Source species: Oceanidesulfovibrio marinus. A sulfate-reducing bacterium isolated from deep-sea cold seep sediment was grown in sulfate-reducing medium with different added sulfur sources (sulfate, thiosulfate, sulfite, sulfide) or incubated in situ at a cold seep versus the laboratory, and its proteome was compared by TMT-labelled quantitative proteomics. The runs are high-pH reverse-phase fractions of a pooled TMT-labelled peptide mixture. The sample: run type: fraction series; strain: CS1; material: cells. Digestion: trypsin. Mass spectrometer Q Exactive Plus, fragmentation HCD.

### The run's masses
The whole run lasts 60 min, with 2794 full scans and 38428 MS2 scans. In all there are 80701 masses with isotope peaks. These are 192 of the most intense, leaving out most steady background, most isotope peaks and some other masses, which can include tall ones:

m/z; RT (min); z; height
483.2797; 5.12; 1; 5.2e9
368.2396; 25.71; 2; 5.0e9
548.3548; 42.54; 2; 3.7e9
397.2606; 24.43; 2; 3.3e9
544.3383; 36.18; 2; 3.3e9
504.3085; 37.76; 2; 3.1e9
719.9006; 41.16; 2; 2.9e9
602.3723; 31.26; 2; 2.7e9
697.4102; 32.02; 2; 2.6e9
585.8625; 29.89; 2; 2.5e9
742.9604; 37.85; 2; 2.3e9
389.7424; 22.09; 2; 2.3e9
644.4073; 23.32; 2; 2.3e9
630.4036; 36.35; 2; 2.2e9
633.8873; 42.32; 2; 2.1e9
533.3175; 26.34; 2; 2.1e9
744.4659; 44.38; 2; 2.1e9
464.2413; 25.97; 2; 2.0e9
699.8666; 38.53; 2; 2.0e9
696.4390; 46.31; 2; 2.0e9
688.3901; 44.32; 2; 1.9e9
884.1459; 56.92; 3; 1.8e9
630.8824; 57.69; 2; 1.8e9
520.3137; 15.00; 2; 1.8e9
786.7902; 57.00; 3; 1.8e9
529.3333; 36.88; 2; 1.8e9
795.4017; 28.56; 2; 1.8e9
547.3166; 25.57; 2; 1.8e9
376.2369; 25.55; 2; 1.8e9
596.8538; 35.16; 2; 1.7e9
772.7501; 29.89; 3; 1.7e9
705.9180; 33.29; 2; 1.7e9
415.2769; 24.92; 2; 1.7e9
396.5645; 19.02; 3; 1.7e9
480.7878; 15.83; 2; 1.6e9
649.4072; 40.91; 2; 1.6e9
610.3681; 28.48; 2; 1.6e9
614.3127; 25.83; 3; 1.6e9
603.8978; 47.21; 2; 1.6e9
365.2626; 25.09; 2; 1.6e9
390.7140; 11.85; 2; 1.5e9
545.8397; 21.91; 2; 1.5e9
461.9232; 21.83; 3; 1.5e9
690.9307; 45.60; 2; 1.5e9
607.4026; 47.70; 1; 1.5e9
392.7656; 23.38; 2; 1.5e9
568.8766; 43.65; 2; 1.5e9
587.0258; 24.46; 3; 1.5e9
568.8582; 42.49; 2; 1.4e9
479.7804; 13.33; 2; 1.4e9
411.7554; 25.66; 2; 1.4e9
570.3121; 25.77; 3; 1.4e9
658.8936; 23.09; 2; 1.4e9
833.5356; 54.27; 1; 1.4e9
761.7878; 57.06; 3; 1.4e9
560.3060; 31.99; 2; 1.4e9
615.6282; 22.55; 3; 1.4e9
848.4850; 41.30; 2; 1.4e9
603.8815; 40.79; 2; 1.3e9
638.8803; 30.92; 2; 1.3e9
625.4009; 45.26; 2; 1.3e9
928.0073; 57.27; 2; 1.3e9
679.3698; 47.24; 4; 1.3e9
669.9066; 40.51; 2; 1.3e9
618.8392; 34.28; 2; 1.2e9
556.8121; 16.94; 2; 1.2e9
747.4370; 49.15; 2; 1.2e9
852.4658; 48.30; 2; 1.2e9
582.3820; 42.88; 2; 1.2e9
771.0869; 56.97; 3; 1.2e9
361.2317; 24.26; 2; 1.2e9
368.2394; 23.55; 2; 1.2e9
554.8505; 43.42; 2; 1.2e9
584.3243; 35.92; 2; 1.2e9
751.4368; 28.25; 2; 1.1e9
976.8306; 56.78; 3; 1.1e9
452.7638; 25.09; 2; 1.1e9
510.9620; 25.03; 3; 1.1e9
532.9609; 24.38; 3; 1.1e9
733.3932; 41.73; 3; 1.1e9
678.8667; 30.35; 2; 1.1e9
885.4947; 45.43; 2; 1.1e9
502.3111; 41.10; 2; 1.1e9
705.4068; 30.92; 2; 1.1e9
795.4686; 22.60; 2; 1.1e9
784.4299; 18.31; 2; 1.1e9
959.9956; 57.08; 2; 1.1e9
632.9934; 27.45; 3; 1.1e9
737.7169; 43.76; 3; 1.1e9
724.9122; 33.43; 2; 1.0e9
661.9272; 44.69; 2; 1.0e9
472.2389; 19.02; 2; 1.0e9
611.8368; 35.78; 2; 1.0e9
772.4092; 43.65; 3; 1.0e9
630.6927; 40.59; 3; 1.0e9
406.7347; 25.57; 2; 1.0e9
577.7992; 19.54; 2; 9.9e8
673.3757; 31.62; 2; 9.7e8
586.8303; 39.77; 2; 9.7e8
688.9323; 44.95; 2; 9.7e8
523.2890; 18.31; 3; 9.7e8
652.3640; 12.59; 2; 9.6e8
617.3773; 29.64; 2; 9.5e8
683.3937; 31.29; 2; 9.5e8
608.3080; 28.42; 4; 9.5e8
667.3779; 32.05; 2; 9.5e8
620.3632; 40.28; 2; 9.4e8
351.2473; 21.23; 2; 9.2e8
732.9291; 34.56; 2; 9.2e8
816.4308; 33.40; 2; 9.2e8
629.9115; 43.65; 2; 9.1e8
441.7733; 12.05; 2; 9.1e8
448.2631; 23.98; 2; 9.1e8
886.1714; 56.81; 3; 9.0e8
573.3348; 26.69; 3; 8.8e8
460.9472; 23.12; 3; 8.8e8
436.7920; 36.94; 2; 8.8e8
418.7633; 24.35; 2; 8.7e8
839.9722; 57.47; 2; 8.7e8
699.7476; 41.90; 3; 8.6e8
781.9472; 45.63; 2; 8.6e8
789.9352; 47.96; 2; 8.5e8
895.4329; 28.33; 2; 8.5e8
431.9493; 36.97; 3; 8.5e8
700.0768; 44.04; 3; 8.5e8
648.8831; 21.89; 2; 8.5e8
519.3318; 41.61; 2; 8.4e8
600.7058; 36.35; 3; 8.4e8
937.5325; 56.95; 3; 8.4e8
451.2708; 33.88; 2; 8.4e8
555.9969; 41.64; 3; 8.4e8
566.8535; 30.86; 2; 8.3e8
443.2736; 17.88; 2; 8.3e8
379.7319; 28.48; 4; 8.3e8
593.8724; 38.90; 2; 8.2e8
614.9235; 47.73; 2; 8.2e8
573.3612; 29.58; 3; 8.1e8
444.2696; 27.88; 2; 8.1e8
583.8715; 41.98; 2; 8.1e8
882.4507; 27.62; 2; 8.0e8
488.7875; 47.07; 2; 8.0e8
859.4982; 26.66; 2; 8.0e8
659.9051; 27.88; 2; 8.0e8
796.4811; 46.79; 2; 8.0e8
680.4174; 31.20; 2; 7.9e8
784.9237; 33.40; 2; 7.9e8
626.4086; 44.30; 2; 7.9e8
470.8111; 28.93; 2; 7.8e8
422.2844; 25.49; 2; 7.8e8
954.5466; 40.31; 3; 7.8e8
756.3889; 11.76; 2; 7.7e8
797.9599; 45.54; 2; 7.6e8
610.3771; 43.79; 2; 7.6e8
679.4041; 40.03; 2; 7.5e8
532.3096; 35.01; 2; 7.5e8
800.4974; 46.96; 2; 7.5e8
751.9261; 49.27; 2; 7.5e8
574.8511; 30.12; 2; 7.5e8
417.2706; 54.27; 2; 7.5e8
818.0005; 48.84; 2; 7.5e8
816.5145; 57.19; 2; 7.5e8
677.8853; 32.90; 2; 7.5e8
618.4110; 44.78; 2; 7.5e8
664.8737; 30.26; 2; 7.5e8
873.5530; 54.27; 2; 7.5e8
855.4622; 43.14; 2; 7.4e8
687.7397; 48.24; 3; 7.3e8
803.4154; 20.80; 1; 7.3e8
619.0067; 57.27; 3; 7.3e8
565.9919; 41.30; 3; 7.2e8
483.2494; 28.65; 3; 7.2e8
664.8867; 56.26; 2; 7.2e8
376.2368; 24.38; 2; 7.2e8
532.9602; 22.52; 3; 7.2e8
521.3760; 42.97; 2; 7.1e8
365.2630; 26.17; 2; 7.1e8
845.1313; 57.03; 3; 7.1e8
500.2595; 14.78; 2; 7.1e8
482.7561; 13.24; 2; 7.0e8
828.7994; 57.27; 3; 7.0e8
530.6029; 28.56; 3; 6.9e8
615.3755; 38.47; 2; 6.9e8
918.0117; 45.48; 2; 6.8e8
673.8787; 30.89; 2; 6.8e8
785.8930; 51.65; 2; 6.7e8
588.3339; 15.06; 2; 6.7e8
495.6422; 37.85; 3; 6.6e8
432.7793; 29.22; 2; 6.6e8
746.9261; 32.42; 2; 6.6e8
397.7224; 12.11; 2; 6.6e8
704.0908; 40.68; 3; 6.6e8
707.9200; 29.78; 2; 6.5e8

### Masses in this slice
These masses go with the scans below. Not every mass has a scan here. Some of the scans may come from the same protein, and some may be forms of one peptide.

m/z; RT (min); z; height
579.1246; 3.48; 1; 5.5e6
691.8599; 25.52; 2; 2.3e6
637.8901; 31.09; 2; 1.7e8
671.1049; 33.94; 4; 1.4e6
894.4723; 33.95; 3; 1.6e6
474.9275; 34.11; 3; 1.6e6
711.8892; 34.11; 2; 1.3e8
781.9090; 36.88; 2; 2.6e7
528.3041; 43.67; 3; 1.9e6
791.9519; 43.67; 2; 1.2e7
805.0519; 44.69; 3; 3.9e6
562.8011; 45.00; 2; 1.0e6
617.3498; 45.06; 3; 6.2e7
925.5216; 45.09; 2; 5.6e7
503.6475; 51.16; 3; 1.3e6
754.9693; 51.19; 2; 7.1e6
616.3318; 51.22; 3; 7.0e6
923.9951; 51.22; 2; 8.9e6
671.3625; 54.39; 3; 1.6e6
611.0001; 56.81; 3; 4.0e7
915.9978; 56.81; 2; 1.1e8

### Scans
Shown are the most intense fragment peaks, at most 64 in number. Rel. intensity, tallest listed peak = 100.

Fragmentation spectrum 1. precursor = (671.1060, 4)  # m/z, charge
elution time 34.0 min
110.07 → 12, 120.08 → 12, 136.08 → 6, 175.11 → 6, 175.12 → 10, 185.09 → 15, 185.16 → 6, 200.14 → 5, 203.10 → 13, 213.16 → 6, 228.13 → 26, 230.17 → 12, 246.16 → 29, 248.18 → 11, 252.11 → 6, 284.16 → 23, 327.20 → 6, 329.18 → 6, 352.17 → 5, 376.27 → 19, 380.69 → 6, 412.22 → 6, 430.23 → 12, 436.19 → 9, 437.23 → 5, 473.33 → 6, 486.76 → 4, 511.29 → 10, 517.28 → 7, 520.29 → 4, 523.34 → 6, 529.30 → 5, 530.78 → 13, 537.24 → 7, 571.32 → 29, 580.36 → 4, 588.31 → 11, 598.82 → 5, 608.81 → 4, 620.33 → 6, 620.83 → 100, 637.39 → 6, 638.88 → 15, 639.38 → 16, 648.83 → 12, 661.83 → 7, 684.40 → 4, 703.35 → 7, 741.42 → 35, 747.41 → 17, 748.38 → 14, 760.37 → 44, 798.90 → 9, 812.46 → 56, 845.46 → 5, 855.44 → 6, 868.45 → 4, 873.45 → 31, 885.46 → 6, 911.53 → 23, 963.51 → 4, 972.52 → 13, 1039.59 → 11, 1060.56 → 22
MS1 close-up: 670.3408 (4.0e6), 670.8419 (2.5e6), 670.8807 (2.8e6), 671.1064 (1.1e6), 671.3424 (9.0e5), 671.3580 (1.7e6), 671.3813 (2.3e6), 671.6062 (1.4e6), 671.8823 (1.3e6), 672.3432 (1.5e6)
Best match: [TMT6plex]-DATADGIVITPSHNPPDNGGFK[TMT6plex] (prob. 99%)
Assignments:
  110.07 Imm-H
  120.08 Imm-F
  230.17 intact tag
  376.27 y1
  436.19 internal PSHN
  517.28 b3
  523.34 y2
  530.78 y8^2
  580.36 y3
  637.39 y4
  703.35 b5
  748.38 y12^2
  760.37 b6
  798.90 y13^2
  845.46 a7
  855.44 y14^2
  873.45 b7
  963.51 y7
  972.52 b8
  1060.56 y8

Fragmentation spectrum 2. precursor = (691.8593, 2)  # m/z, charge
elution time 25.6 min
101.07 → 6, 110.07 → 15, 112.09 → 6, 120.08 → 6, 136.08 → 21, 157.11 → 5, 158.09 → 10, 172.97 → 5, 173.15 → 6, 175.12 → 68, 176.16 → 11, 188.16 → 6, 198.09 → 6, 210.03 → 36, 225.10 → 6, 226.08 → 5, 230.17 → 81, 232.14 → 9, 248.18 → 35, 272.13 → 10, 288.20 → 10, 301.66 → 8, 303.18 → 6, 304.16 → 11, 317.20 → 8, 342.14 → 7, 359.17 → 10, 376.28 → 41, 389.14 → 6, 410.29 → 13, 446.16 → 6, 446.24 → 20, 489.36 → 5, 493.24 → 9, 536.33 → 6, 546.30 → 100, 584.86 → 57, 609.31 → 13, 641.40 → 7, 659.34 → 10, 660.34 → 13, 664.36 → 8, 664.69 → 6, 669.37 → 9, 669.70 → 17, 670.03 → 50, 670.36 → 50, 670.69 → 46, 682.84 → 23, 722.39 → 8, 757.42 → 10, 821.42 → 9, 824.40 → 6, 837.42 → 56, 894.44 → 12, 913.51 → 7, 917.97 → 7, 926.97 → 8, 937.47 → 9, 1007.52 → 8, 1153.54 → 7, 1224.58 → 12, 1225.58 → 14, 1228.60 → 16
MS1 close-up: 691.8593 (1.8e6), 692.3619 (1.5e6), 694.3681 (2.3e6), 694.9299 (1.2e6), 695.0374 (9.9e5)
Best match: [TMT6plex]-SEYIDGLSNR (prob. 99%)
Assignments:
  112.09 Imm-R-NH3
  136.08 Imm-Y
  157.11 y1-H2O
  158.09 y1-NH3
  175.12 y1
  230.17 intact tag
  272.13 y2-NH3
  317.20 b1
  359.17 y3-NH3
  446.24 b2
  546.30 y5
  609.31 b3
  682.84 parent-H2O^2
  722.39 b4
  837.42 b5
  894.44 b6
  937.47 y8
  1007.52 b7

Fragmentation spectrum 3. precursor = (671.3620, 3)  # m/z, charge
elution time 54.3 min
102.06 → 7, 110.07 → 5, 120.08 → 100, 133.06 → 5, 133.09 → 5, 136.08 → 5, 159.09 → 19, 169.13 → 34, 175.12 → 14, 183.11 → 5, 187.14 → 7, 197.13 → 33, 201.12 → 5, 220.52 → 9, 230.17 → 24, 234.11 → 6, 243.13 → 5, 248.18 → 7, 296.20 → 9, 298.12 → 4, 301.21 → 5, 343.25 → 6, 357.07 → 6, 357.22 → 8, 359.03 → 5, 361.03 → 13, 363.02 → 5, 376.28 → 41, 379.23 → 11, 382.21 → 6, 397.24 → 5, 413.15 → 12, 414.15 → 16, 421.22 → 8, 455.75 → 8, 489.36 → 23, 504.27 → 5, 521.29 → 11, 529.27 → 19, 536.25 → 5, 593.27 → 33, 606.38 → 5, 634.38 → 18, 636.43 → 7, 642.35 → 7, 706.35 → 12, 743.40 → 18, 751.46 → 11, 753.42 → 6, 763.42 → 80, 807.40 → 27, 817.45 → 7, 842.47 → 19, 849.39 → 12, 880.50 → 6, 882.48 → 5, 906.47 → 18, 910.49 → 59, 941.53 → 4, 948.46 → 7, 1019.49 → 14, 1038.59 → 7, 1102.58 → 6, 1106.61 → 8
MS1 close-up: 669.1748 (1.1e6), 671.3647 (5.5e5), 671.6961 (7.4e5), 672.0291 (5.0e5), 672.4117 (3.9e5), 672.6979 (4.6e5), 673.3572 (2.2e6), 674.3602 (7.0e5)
Best match: [TMT6plex]-AYGLEFPVVTIGDM[Oxidation]VR (prob. 99%)
Assignments:
  102.06 Imm-E
  120.08 Imm-F
  136.08 Imm-Y
  169.13 internal PV-CO
  175.12 y1
  183.11 internal VT-H2O
  197.13 internal PV
  201.12 internal VT
  230.17 intact tag
  243.13 internal LE
  296.20 internal PVV
  301.21 b1
  357.22 y3-CH4SO
  397.24 internal PVVT
  421.22 y3
  521.29 b3
  529.27 y5-CH4SO
  536.25 y4
  593.27 y5
  606.38 a4
  634.38 b4
  642.35 y6-CH4SO
  706.35 y6
  743.40 y7-CH4SO
  763.42 b5
  807.40 y7
  842.47 y8-CH4SO
  906.47 y8
  910.49 b6
  1038.59 y10-CH4SO
  1106.61 b8

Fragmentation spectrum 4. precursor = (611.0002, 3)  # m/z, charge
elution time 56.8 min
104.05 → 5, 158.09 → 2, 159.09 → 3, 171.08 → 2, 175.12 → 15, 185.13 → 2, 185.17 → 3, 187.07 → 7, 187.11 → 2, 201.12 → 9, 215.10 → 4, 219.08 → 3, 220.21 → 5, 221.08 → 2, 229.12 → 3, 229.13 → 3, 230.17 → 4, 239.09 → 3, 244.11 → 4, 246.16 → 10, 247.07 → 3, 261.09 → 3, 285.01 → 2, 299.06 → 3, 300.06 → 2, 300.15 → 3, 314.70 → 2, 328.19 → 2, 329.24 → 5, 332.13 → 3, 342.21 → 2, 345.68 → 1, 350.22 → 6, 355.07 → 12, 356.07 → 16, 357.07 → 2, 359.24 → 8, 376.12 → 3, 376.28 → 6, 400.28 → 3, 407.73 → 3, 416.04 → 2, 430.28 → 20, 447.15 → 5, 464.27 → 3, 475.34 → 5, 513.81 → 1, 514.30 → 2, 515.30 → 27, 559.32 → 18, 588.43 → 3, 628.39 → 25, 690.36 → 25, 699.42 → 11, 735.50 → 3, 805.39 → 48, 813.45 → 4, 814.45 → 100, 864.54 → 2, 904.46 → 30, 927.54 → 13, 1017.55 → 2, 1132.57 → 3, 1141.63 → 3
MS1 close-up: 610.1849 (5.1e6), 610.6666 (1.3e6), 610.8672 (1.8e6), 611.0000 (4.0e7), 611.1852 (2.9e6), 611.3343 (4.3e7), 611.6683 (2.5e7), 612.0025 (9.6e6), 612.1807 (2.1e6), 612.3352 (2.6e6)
Best match: [TMT6plex]-VADLADIVDMEAIAR (prob. 99%)
Assignments:
  104.05 Imm-M
  158.09 y1-NH3
  175.12 y1
  185.13 internal LA
  187.07 internal AD
  187.11 internal VD-CO
  201.12 internal DL-CO
  215.10 internal VD
  219.08 internal DM-CO
  229.12 internal DL
  229.13 y2-NH3
  230.17 intact tag
  246.16 y2
  247.07 internal DM
  261.09 internal ME
  300.15 internal ADL
  328.19 internal DIV
  329.24 b1
  332.13 internal MEA
  342.21 y3-NH3
  345.68 y6^2
  359.24 y3
  376.12 internal DME
  400.28 b2
  430.28 y4
  447.15 internal DMEA
  515.30 b3
  559.32 y5
  628.39 b4
  690.36 y6
  699.42 b5
  805.39 y7
  814.45 b6
  904.46 y8
  927.54 b7
  1017.55 y9
  1132.57 y10
  1141.63 b9

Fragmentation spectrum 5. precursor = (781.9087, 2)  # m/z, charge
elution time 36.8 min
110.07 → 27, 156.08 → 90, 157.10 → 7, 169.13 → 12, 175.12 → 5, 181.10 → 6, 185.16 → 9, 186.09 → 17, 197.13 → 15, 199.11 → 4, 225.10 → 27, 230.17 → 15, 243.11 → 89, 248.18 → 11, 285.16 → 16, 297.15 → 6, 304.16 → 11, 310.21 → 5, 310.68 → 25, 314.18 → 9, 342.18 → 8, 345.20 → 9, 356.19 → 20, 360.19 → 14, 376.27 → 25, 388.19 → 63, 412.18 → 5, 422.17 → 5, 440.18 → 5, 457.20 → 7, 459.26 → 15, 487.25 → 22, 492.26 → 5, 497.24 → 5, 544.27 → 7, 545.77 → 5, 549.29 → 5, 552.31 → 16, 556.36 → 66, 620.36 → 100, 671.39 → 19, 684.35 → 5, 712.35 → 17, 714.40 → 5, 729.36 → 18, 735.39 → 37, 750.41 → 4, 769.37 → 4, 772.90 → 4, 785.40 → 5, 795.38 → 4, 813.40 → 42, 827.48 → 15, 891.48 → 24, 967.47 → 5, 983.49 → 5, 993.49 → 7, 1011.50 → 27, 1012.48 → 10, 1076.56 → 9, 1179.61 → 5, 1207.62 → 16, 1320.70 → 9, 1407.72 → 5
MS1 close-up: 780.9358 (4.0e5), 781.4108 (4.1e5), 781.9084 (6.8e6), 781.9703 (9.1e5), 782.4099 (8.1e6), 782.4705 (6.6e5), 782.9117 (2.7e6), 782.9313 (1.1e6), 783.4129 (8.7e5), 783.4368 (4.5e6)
Best match: [TMT6plex]-DFGYTPTPVISH (prob. 99%)
Assignments:
  110.07 Imm-H
  156.08 y1
  225.10 y2-H2O
  230.17 intact tag
  243.11 y2
  310.21 internal PVI
  345.20 b1
  356.19 y3
  492.26 b2
  549.29 b3
  552.31 y5
  684.35 a4
  712.35 b4
  750.41 y7
  772.90 parent-H2O^2
  785.40 a5
  795.38 b5-H2O
  813.40 b5
  993.49 b7-H2O
  1011.50 b7
  1207.62 b9
  1320.70 b10

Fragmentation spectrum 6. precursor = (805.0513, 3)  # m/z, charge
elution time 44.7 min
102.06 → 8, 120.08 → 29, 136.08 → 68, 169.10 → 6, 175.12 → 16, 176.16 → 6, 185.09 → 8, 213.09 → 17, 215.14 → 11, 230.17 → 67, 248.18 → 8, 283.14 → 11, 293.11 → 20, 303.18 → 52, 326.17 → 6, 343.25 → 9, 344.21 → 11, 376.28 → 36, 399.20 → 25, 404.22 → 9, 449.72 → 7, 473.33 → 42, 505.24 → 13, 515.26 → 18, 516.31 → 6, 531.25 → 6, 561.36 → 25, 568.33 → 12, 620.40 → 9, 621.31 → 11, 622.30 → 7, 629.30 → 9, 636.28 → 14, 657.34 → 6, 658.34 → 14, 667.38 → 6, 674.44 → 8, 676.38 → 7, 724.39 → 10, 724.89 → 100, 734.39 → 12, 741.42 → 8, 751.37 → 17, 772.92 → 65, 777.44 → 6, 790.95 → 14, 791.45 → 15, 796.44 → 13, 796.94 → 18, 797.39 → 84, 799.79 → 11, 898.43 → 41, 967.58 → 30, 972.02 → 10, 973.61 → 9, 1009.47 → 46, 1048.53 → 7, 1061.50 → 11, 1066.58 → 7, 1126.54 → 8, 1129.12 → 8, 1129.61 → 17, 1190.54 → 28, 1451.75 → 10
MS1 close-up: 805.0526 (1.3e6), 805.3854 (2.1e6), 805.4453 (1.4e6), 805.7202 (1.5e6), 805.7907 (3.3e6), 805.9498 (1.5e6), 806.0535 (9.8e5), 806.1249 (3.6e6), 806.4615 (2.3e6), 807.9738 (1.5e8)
Best match: [TMT6plex]-LM[Oxidation]TC[Carbamidomethyl]FYELTPDPANPDQR (prob. 99%)
Assignments:
  102.06 Imm-E
  120.08 Imm-F
  136.08 Imm-Y
  175.12 y1
  230.17 intact tag
  283.14 internal PAN
  303.18 y2
  343.25 b1
  399.20 y7^2
  505.24 y9^2
  515.26 y4
  629.30 y5
  751.37 b4
  797.39 y7
  898.43 b5
  1009.47 y9
  1061.50 b6
  1126.54 b7-CH4SO
  1190.54 b7

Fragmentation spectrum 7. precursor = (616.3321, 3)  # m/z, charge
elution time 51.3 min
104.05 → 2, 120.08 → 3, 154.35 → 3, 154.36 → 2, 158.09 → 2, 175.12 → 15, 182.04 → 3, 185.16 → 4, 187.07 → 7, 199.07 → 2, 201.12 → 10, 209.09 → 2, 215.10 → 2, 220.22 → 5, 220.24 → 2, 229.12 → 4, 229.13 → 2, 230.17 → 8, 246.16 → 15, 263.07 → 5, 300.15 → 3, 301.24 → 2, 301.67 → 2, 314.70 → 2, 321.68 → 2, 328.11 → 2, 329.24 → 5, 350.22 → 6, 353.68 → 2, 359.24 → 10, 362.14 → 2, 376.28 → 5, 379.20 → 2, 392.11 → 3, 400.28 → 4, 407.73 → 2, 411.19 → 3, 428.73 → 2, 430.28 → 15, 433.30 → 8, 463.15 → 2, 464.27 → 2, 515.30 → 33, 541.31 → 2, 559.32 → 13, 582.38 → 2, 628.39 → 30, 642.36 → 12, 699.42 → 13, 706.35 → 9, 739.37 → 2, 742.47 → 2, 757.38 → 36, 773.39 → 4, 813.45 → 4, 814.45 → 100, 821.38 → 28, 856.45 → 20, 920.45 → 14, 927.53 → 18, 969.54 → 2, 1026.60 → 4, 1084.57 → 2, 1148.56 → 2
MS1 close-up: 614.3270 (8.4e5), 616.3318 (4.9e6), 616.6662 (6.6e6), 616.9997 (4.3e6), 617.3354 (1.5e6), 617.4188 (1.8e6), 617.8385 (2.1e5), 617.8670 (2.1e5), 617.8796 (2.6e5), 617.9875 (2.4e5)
Relative to scan 4, this peptide measures about 16.00 Da heavier. Recurring here: that scan's b5, b6, b7, y1, y2, y3, y4 and y5. Shifted by that mass, divided by the ion's charge: that scan's y6 to 706.35, y6^2 to 353.68, y7 to 821.38, y8 to 920.45, y10 to 1148.56.
Best match: [TMT6plex]-VADLADIVDM[Oxidation]EAIAR (prob. 99%)
Assignments:
  104.05 Imm-M
  158.09 y1-NH3
  175.12 y1
  187.07 internal AD
  201.12 internal DL-CO
  215.10 internal VD
  229.12 internal DL
  229.13 y2-NH3
  230.17 intact tag
  246.16 y2
  263.07 internal DM[Oxidation]
  300.15 internal ADL
  301.24 a1
  321.68 y6-CH4SO^2
  329.24 b1
  353.68 y6^2
  359.24 y3
  362.14 internal VDM[Oxidation]
  379.20 y7-CH4SO^2
  392.11 internal DM[Oxidation]E
  400.28 b2
  411.19 y7^2
  430.28 y4
  463.15 internal DM[Oxidation]EA
  515.30 b3
  541.31 y5-H2O
  559.32 y5
  628.39 b4
  642.36 y6-CH4SO
  699.42 b5
  706.35 y6
  757.38 y7-CH4SO
  814.45 b6
  821.38 y7
  856.45 y8-CH4SO
  920.45 y8
  927.53 b7
  969.54 y9-CH4SO
  1026.60 b8
  1084.57 y10-CH4SO
  1148.56 y10

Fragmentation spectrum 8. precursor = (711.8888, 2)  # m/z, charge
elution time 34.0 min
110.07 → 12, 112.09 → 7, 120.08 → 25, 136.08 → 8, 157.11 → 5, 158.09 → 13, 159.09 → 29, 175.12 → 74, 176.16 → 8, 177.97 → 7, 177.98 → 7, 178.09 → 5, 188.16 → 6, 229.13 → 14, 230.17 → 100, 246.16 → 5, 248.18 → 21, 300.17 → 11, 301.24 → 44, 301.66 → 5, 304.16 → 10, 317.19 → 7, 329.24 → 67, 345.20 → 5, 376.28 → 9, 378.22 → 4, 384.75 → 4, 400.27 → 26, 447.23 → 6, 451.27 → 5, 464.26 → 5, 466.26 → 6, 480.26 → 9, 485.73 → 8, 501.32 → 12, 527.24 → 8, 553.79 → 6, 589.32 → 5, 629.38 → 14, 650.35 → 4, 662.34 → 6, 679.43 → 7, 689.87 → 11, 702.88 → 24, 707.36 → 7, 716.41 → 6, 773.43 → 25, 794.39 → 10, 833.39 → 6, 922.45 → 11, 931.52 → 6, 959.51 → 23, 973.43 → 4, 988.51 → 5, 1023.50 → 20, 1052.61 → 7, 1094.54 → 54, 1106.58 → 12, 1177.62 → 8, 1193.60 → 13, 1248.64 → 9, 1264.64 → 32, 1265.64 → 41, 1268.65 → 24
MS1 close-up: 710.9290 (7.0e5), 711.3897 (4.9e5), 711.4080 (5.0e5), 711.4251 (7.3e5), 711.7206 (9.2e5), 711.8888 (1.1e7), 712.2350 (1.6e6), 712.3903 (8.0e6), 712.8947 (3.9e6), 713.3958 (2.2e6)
Best match: [TMT6plex]-VATQSGWFAAR (prob. 99%)
Assignments:
  112.09 Imm-R-NH3
  120.08 Imm-F
  157.11 y1-H2O
  158.09 y1-NH3
  159.09 Imm-W
  175.12 y1
  229.13 y2-NH3
  230.17 intact tag
  246.16 y2
  300.17 y3-NH3
  301.24 a1
  317.19 y3
  329.24 b1
  400.27 b2
  447.23 y4-NH3
  464.26 y4
  501.32 b3
  629.38 b4
  650.35 y5
  702.88 parent-H2O^2
  707.36 y6
  716.41 b5
  773.43 b6
  794.39 y7
  922.45 y8
  931.52 a7
  959.51 b7
  1023.50 y9
  1094.54 y10
  1106.58 b8
  1177.62 b9

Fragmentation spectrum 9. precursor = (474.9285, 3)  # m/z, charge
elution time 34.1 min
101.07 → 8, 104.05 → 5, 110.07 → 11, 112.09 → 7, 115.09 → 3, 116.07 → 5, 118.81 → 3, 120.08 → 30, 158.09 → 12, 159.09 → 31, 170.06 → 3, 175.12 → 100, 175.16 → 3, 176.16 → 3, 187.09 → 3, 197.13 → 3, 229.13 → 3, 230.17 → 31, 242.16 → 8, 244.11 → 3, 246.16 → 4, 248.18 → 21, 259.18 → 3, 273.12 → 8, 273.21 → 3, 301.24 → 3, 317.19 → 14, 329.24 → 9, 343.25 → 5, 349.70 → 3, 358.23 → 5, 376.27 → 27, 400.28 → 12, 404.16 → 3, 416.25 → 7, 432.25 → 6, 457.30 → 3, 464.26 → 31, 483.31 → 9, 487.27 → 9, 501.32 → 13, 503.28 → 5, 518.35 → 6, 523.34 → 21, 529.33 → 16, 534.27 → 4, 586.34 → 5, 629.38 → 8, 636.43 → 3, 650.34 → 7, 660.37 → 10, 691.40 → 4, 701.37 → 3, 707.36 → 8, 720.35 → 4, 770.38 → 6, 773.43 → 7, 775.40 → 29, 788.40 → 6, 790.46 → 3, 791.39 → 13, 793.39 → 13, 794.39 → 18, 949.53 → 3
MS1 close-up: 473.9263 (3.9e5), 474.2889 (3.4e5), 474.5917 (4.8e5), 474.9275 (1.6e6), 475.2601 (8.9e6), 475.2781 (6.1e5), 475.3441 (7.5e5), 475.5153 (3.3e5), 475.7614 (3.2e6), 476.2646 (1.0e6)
Same neutral mass as scan 8, in a different charge state and at about the same time. The peaks in common include scan 8's b6, y1, y2, y3, y4, y5, y6 and y7.
Best match: [TMT6plex]-VATQSGWFAAR (prob. 99%)
Assignments:
  101.07 Imm-Q
  112.09 Imm-R-NH3
  120.08 Imm-F
  158.09 y1-NH3
  159.09 Imm-W
  175.12 y1
  229.13 y2-NH3
  230.17 intact tag
  244.11 internal GW
  246.16 y2
  273.12 internal QSG
  301.24 a1
  317.19 y3
  329.24 b1
  400.28 b2
  464.26 y4
  483.31 b3-H2O
  501.32 b3
  629.38 b4
  650.34 y5
  707.36 y6
  773.43 b6
  794.39 y7

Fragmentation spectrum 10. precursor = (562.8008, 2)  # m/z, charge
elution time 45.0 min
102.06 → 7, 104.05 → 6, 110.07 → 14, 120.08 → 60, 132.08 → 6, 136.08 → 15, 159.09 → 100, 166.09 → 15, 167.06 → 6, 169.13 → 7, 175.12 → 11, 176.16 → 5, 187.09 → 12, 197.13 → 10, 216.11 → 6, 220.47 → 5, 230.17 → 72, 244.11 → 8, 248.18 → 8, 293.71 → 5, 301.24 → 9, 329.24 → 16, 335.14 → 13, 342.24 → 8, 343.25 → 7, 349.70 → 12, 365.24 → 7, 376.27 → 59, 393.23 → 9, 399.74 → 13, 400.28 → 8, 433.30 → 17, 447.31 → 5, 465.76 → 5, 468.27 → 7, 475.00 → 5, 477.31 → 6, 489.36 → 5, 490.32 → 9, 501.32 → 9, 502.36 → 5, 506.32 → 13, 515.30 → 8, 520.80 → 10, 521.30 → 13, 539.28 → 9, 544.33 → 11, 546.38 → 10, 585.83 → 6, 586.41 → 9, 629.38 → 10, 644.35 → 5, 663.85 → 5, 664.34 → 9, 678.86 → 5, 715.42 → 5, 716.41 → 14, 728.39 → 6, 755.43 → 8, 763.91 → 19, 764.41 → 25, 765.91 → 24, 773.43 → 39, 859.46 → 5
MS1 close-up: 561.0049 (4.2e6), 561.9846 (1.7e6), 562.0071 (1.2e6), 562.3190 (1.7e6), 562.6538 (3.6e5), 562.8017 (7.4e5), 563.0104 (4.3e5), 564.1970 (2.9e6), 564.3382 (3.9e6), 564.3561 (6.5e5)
Relative to scan 8, the neutral mass is about 298.18 Da lighter. Shared peaks include scan 8's b1, b2, b3, b4, b5 and b6. Shifted by that mass: that scan's y4 to 166.09 (y1 here).
Best match: [TMT6plex]-VATQSGWF (prob. 99%)
Assignments:
  120.08 Imm-F
  159.09 Imm-W
  166.09 y1
  230.17 intact tag
  301.24 a1
  329.24 b1
  400.28 b2
  501.32 b3
  629.38 b4
  716.41 b5
  755.43 b6-H2O
  773.43 b6

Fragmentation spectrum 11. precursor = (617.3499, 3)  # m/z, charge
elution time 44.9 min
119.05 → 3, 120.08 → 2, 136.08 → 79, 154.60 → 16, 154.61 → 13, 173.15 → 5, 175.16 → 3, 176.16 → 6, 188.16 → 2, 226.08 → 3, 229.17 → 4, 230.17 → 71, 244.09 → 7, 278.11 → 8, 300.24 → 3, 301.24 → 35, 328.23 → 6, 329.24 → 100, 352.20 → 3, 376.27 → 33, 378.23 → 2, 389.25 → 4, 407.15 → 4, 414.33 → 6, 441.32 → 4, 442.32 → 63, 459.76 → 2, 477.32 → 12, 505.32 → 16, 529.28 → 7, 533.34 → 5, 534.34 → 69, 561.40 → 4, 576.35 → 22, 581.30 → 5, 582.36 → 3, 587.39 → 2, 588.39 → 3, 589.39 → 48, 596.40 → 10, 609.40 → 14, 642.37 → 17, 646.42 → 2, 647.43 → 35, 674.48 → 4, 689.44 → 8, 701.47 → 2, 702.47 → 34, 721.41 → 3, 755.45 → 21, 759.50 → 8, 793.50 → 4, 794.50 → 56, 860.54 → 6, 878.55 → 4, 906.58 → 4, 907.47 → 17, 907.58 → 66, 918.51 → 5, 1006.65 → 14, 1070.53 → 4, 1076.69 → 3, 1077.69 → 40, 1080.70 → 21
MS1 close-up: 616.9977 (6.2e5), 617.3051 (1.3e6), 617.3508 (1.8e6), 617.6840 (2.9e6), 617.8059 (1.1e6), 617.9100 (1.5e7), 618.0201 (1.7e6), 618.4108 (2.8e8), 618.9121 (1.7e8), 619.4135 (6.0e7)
Best match: [TMT6plex]-SPDIIYNELAEK[TMT6plex] (prob. 99%)
Assignments:
  136.08 Imm-Y
  230.17 intact tag
  376.27 y1
  505.32 y2
  529.28 b3
  576.35 y3
  642.37 b4
  689.44 y4
  755.45 b5
  918.51 b6

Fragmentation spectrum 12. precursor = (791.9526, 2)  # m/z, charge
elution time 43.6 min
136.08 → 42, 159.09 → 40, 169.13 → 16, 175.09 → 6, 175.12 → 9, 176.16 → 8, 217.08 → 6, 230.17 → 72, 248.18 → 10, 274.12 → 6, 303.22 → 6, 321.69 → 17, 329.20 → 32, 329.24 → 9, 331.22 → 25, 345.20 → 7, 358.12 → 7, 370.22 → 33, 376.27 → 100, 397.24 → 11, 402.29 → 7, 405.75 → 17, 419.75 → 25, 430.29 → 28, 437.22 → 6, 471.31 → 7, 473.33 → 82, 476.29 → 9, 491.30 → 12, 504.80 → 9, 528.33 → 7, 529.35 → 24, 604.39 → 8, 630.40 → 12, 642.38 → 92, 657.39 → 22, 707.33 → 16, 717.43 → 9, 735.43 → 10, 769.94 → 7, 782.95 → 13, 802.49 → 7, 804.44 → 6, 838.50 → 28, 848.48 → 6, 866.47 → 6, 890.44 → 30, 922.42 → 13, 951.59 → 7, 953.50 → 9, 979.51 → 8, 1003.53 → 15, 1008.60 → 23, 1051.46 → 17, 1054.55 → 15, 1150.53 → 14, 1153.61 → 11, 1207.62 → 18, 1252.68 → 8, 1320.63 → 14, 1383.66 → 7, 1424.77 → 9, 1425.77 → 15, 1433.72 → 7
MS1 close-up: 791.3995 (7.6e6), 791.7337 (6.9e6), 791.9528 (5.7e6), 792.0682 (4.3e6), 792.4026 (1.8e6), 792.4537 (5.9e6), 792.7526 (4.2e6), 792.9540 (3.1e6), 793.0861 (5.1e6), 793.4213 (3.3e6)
Best match: [TMT6plex]-TVVTSMMLDK[TMT6plex] (prob. 99%)
Assignments:
  230.17 intact tag
  303.22 a1
  331.22 b1
  376.27 y1
  402.29 a2
  430.29 b2
  491.30 y2
  529.35 b3
  604.39 y3
  630.40 b4
  717.43 b5
  735.43 y4
  782.95 parent-H2O^2
  848.48 b6
  866.47 y5
  953.50 y6
  979.51 b7
  1054.55 y7
  1153.61 y8
  1207.62 b9
  1252.68 y9

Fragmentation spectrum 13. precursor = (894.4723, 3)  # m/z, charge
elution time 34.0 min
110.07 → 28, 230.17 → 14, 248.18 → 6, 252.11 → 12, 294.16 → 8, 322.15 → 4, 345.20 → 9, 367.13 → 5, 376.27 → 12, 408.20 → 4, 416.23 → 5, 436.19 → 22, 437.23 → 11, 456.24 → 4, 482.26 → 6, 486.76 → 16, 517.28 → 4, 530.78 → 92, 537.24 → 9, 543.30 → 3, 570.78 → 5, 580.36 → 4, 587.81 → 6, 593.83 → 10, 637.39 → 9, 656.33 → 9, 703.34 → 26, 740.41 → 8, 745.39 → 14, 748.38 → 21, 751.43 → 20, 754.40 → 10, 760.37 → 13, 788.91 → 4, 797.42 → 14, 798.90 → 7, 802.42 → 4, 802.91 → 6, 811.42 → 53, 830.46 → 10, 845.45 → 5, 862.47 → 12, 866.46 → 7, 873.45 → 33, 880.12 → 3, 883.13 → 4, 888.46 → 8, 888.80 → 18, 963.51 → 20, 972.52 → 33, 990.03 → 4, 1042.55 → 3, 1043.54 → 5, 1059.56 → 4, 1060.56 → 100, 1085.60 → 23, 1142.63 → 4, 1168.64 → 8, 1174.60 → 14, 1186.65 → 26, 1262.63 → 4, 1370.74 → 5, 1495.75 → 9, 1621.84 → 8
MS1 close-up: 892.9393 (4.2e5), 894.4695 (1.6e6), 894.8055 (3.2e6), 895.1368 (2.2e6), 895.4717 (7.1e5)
The same neutral mass as scan 1, in a different charge state and at about the same time. Recurring here: scan 1's y1, y3, y4, y7, y8, y8^2, y12^2 and y13^2.
Best match: [TMT6plex]-DATADGIVITPSHNPPDNGGFK[TMT6plex] (prob. 99%)
Assignments:
  110.07 Imm-H
  230.17 intact tag
  252.11 internal HN
  322.15 internal PSH
  345.20 b1
  376.27 y1
  416.23 b2
  436.19 internal PSHN
  482.26 y7^2
  517.28 b3
  530.78 y8^2
  580.36 y3
  587.81 y9^2
  637.39 y4
  656.33 y10^2
  703.34 b5
  745.39 b13-H2O^2
  748.38 y12^2
  751.43 y5
  754.40 b13^2
  760.37 b6
  798.90 y13^2
  802.42 b14-H2O^2
  802.91 b14-NH3^2
  811.42 b14^2
  845.45 a7
  866.46 y6
  873.45 b7
  888.46 parent-H2O^3
  888.80 parent-NH3^3
  963.51 y7
  972.52 b8
  990.03 y17^2
  1042.55 y8-H2O
  1043.54 y8-NH3
  1060.56 y8
  1085.60 b9
  1168.64 b10-H2O
  1174.60 y9
  1186.65 b10
  1370.74 b12
  1495.75 y12
  1621.84 b14

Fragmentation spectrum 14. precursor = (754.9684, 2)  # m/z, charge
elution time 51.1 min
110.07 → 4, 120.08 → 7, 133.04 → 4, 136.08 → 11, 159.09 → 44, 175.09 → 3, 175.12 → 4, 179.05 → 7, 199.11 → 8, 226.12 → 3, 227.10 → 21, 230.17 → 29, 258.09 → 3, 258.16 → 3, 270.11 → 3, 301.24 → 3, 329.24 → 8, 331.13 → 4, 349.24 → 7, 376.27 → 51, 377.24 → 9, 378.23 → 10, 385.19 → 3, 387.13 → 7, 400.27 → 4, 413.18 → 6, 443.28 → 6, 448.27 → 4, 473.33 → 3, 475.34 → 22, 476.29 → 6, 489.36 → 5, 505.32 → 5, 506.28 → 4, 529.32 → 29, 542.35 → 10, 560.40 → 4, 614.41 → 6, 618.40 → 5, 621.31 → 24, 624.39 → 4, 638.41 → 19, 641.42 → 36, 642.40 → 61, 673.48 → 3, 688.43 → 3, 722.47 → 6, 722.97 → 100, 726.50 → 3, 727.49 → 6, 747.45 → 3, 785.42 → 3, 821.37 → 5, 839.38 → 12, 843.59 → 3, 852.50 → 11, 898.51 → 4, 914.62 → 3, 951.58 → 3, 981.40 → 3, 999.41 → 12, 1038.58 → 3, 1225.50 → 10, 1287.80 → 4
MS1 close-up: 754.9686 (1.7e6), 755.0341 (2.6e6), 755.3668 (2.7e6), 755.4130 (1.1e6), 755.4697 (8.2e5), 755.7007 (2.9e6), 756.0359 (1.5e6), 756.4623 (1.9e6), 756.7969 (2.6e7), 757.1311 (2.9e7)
Best match: [TMT6plex]-FAM[Oxidation]AGLLALK[TMT6plex] (prob. 90%)
Assignments:
  120.08 Imm-F
  230.17 intact tag
  349.24 a1
  376.27 y1
  377.24 b1
  448.27 b2
  489.36 y2
  560.40 y3
  673.48 y4
  722.97 parent-CH4SO^2
  843.59 y6
  914.62 y7

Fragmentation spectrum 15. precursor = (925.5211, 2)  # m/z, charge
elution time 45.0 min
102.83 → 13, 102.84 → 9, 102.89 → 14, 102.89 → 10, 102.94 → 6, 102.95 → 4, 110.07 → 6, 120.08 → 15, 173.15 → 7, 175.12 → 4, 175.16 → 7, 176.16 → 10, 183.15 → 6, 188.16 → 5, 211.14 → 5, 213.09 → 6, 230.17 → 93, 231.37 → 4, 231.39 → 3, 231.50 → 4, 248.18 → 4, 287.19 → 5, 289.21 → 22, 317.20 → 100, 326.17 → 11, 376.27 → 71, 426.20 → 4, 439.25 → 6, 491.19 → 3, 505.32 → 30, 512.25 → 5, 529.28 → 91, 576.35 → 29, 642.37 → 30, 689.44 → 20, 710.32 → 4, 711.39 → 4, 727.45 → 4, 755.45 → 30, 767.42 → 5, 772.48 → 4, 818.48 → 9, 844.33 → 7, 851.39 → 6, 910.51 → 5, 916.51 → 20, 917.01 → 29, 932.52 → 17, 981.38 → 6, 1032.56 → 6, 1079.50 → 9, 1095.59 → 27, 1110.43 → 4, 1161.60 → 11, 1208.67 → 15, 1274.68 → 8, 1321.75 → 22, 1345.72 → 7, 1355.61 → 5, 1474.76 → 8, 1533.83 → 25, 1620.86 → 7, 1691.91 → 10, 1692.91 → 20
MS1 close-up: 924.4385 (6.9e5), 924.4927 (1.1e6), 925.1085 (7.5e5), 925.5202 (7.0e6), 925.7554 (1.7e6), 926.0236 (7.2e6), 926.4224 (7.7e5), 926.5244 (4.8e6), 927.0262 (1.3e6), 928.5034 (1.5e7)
Same neutral mass as scan 11, in a different charge state and at about the same time. Shared peaks include scan 11's b3, b4, b5, y1, y2, y3 and y4.
Best match: [TMT6plex]-SPDIIYNELAEK[TMT6plex] (prob. 99%)
Assignments:
  213.09 internal PD
  230.17 intact tag
  289.21 a1
  317.20 b1
  326.17 internal PDI
  376.27 y1
  439.25 internal PDII
  505.32 y2
  529.28 b3
  576.35 y3
  642.37 b4
  689.44 y4
  727.45 a5
  755.45 b5
  767.42 y11^2
  818.48 y5
  916.51 parent-H2O^2
  917.01 parent-NH3^2
  932.52 y6
  1032.56 b7
  1095.59 y7
  1161.60 b8
  1208.67 y8
  1274.68 b9
  1321.75 y9
  1345.72 b10
  1474.76 b11
  1533.83 y11

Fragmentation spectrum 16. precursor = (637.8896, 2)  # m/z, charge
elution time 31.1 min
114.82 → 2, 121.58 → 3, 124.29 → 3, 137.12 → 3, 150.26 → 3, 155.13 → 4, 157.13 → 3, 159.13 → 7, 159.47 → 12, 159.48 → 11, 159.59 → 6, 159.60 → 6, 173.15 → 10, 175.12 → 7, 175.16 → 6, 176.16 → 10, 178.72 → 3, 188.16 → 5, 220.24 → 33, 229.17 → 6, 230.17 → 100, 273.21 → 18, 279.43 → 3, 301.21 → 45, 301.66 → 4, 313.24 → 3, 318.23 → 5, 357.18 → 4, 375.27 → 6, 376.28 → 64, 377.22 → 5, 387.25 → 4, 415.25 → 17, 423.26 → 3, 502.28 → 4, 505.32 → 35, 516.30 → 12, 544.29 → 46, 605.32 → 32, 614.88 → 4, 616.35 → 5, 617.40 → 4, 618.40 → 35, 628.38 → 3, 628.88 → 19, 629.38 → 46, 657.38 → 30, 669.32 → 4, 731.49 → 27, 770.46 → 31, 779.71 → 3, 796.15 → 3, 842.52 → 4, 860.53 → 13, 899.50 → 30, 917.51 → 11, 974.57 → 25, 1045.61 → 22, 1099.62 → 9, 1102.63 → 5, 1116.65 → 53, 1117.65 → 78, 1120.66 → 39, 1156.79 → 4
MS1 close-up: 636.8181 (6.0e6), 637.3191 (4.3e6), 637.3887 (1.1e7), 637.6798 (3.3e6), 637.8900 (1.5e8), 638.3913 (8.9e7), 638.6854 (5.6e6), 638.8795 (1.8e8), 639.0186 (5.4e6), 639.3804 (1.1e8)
Best match: [TMT6plex]-ANELLEK[TMT6plex] (prob. 99%)
Assignments:
  230.17 intact tag
  273.21 a1
  301.21 b1
  357.18 internal NEL
  376.28 y1
  387.25 a2
  415.25 b2
  505.32 y2
  516.30 a3
  544.29 b3
  618.40 y3
  628.88 parent-H2O^2
  629.38 parent-NH3^2
  657.38 b4
  731.49 y4
  770.46 b5
  842.52 y5-H2O
  860.53 y5
  899.50 b6
  974.57 y6

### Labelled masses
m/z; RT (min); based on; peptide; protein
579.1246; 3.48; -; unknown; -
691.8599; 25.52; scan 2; [TMT6plex]-SEYIDGLSNR; metXA
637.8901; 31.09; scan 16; [TMT6plex]-ANELLEK[TMT6plex]; Alpha-D-glucose phosphate-specific phosphoglucomutase (A0ABX6NGV3)
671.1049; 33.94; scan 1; [TMT6plex]-DATADGIVITPSHNPPDNGGFK[TMT6plex]; Alpha-D-glucose phosphate-specific phosphoglucomutase (A0ABX6NGV3)
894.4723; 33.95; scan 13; [TMT6plex]-DATADGIVITPSHNPPDNGGFK[TMT6plex]; Alpha-D-glucose phosphate-specific phosphoglucomutase (A0ABX6NGV3)
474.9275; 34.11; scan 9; [TMT6plex]-VATQSGWFAAR; Alpha-D-glucose phosphate-specific phosphoglucomutase (A0ABX6NGV3)
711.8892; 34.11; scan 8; [TMT6plex]-VATQSGWFAAR; Alpha-D-glucose phosphate-specific phosphoglucomutase (A0ABX6NGV3)
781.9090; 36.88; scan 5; [TMT6plex]-DFGYTPTPVISH; Alpha-D-glucose phosphate-specific phosphoglucomutase (A0ABX6NGV3)
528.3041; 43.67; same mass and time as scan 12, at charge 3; [TMT6plex]-TVVTSMMLDK[TMT6plex]; Alpha-D-glucose phosphate-specific phosphoglucomutase (A0ABX6NGV3)
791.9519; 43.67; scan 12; [TMT6plex]-TVVTSMMLDK[TMT6plex]; Alpha-D-glucose phosphate-specific phosphoglucomutase (A0ABX6NGV3)
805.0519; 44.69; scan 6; [TMT6plex]-LM[Oxidation]TC[Carbamidomethyl]FYELTPDPANPDQR; Alpha-D-glucose phosphate-specific phosphoglucomutase (A0ABX6NGV3)
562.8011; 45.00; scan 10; [TMT6plex]-VATQSGWF; Alpha-D-glucose phosphate-specific phosphoglucomutase (A0ABX6NGV3)
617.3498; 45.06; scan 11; [TMT6plex]-SPDIIYNELAEK[TMT6plex]; Alpha-D-glucose phosphate-specific phosphoglucomutase (A0ABX6NGV3)
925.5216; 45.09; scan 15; [TMT6plex]-SPDIIYNELAEK[TMT6plex]; Alpha-D-glucose phosphate-specific phosphoglucomutase (A0ABX6NGV3)
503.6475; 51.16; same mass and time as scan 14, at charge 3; [TMT6plex]-FAM[Oxidation]AGLLALK[TMT6plex]; Alpha-D-glucose phosphate-specific phosphoglucomutase (A0ABX6NGV3)
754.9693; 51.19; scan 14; [TMT6plex]-FAM[Oxidation]AGLLALK[TMT6plex]; Alpha-D-glucose phosphate-specific phosphoglucomutase (A0ABX6NGV3)
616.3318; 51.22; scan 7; [TMT6plex]-VADLADIVDM[Oxidation]EAIAR; Alpha-D-glucose phosphate-specific phosphoglucomutase (A0ABX6NGV3)
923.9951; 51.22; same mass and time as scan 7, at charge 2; [TMT6plex]-VADLADIVDM[Oxidation]EAIAR; Alpha-D-glucose phosphate-specific phosphoglucomutase (A0ABX6NGV3)
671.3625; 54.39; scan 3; [TMT6plex]-AYGLEFPVVTIGDM[Oxidation]VR; metXA
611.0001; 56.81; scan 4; [TMT6plex]-VADLADIVDMEAIAR; Alpha-D-glucose phosphate-specific phosphoglucomutase (A0ABX6NGV3)
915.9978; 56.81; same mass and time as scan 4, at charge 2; [TMT6plex]-VADLADIVDMEAIAR; Alpha-D-glucose phosphate-specific phosphoglucomutase (A0ABX6NGV3)

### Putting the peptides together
- Scans 1, 4, 5, 6, 7, 8, 9, 10, 11, 12, 13, 14, 15 and 16: 10 peptides of Alpha-D-glucose phosphate-specific phosphoglucomutase (E8L03_07770, A0ABX6NGV3). These scans cover residues 22-39, 114-125, 136-157, 178-184, 213-227, 286-295, 349-358, 429-440 and 498-508 of its 549 residues.
- Scans 2 and 3: 2 peptides of Homoserine O-acetyltransferase (metXA, A0ABX6NGB7). These scans cover residues 2-11 and 129-144 of its 405 residues.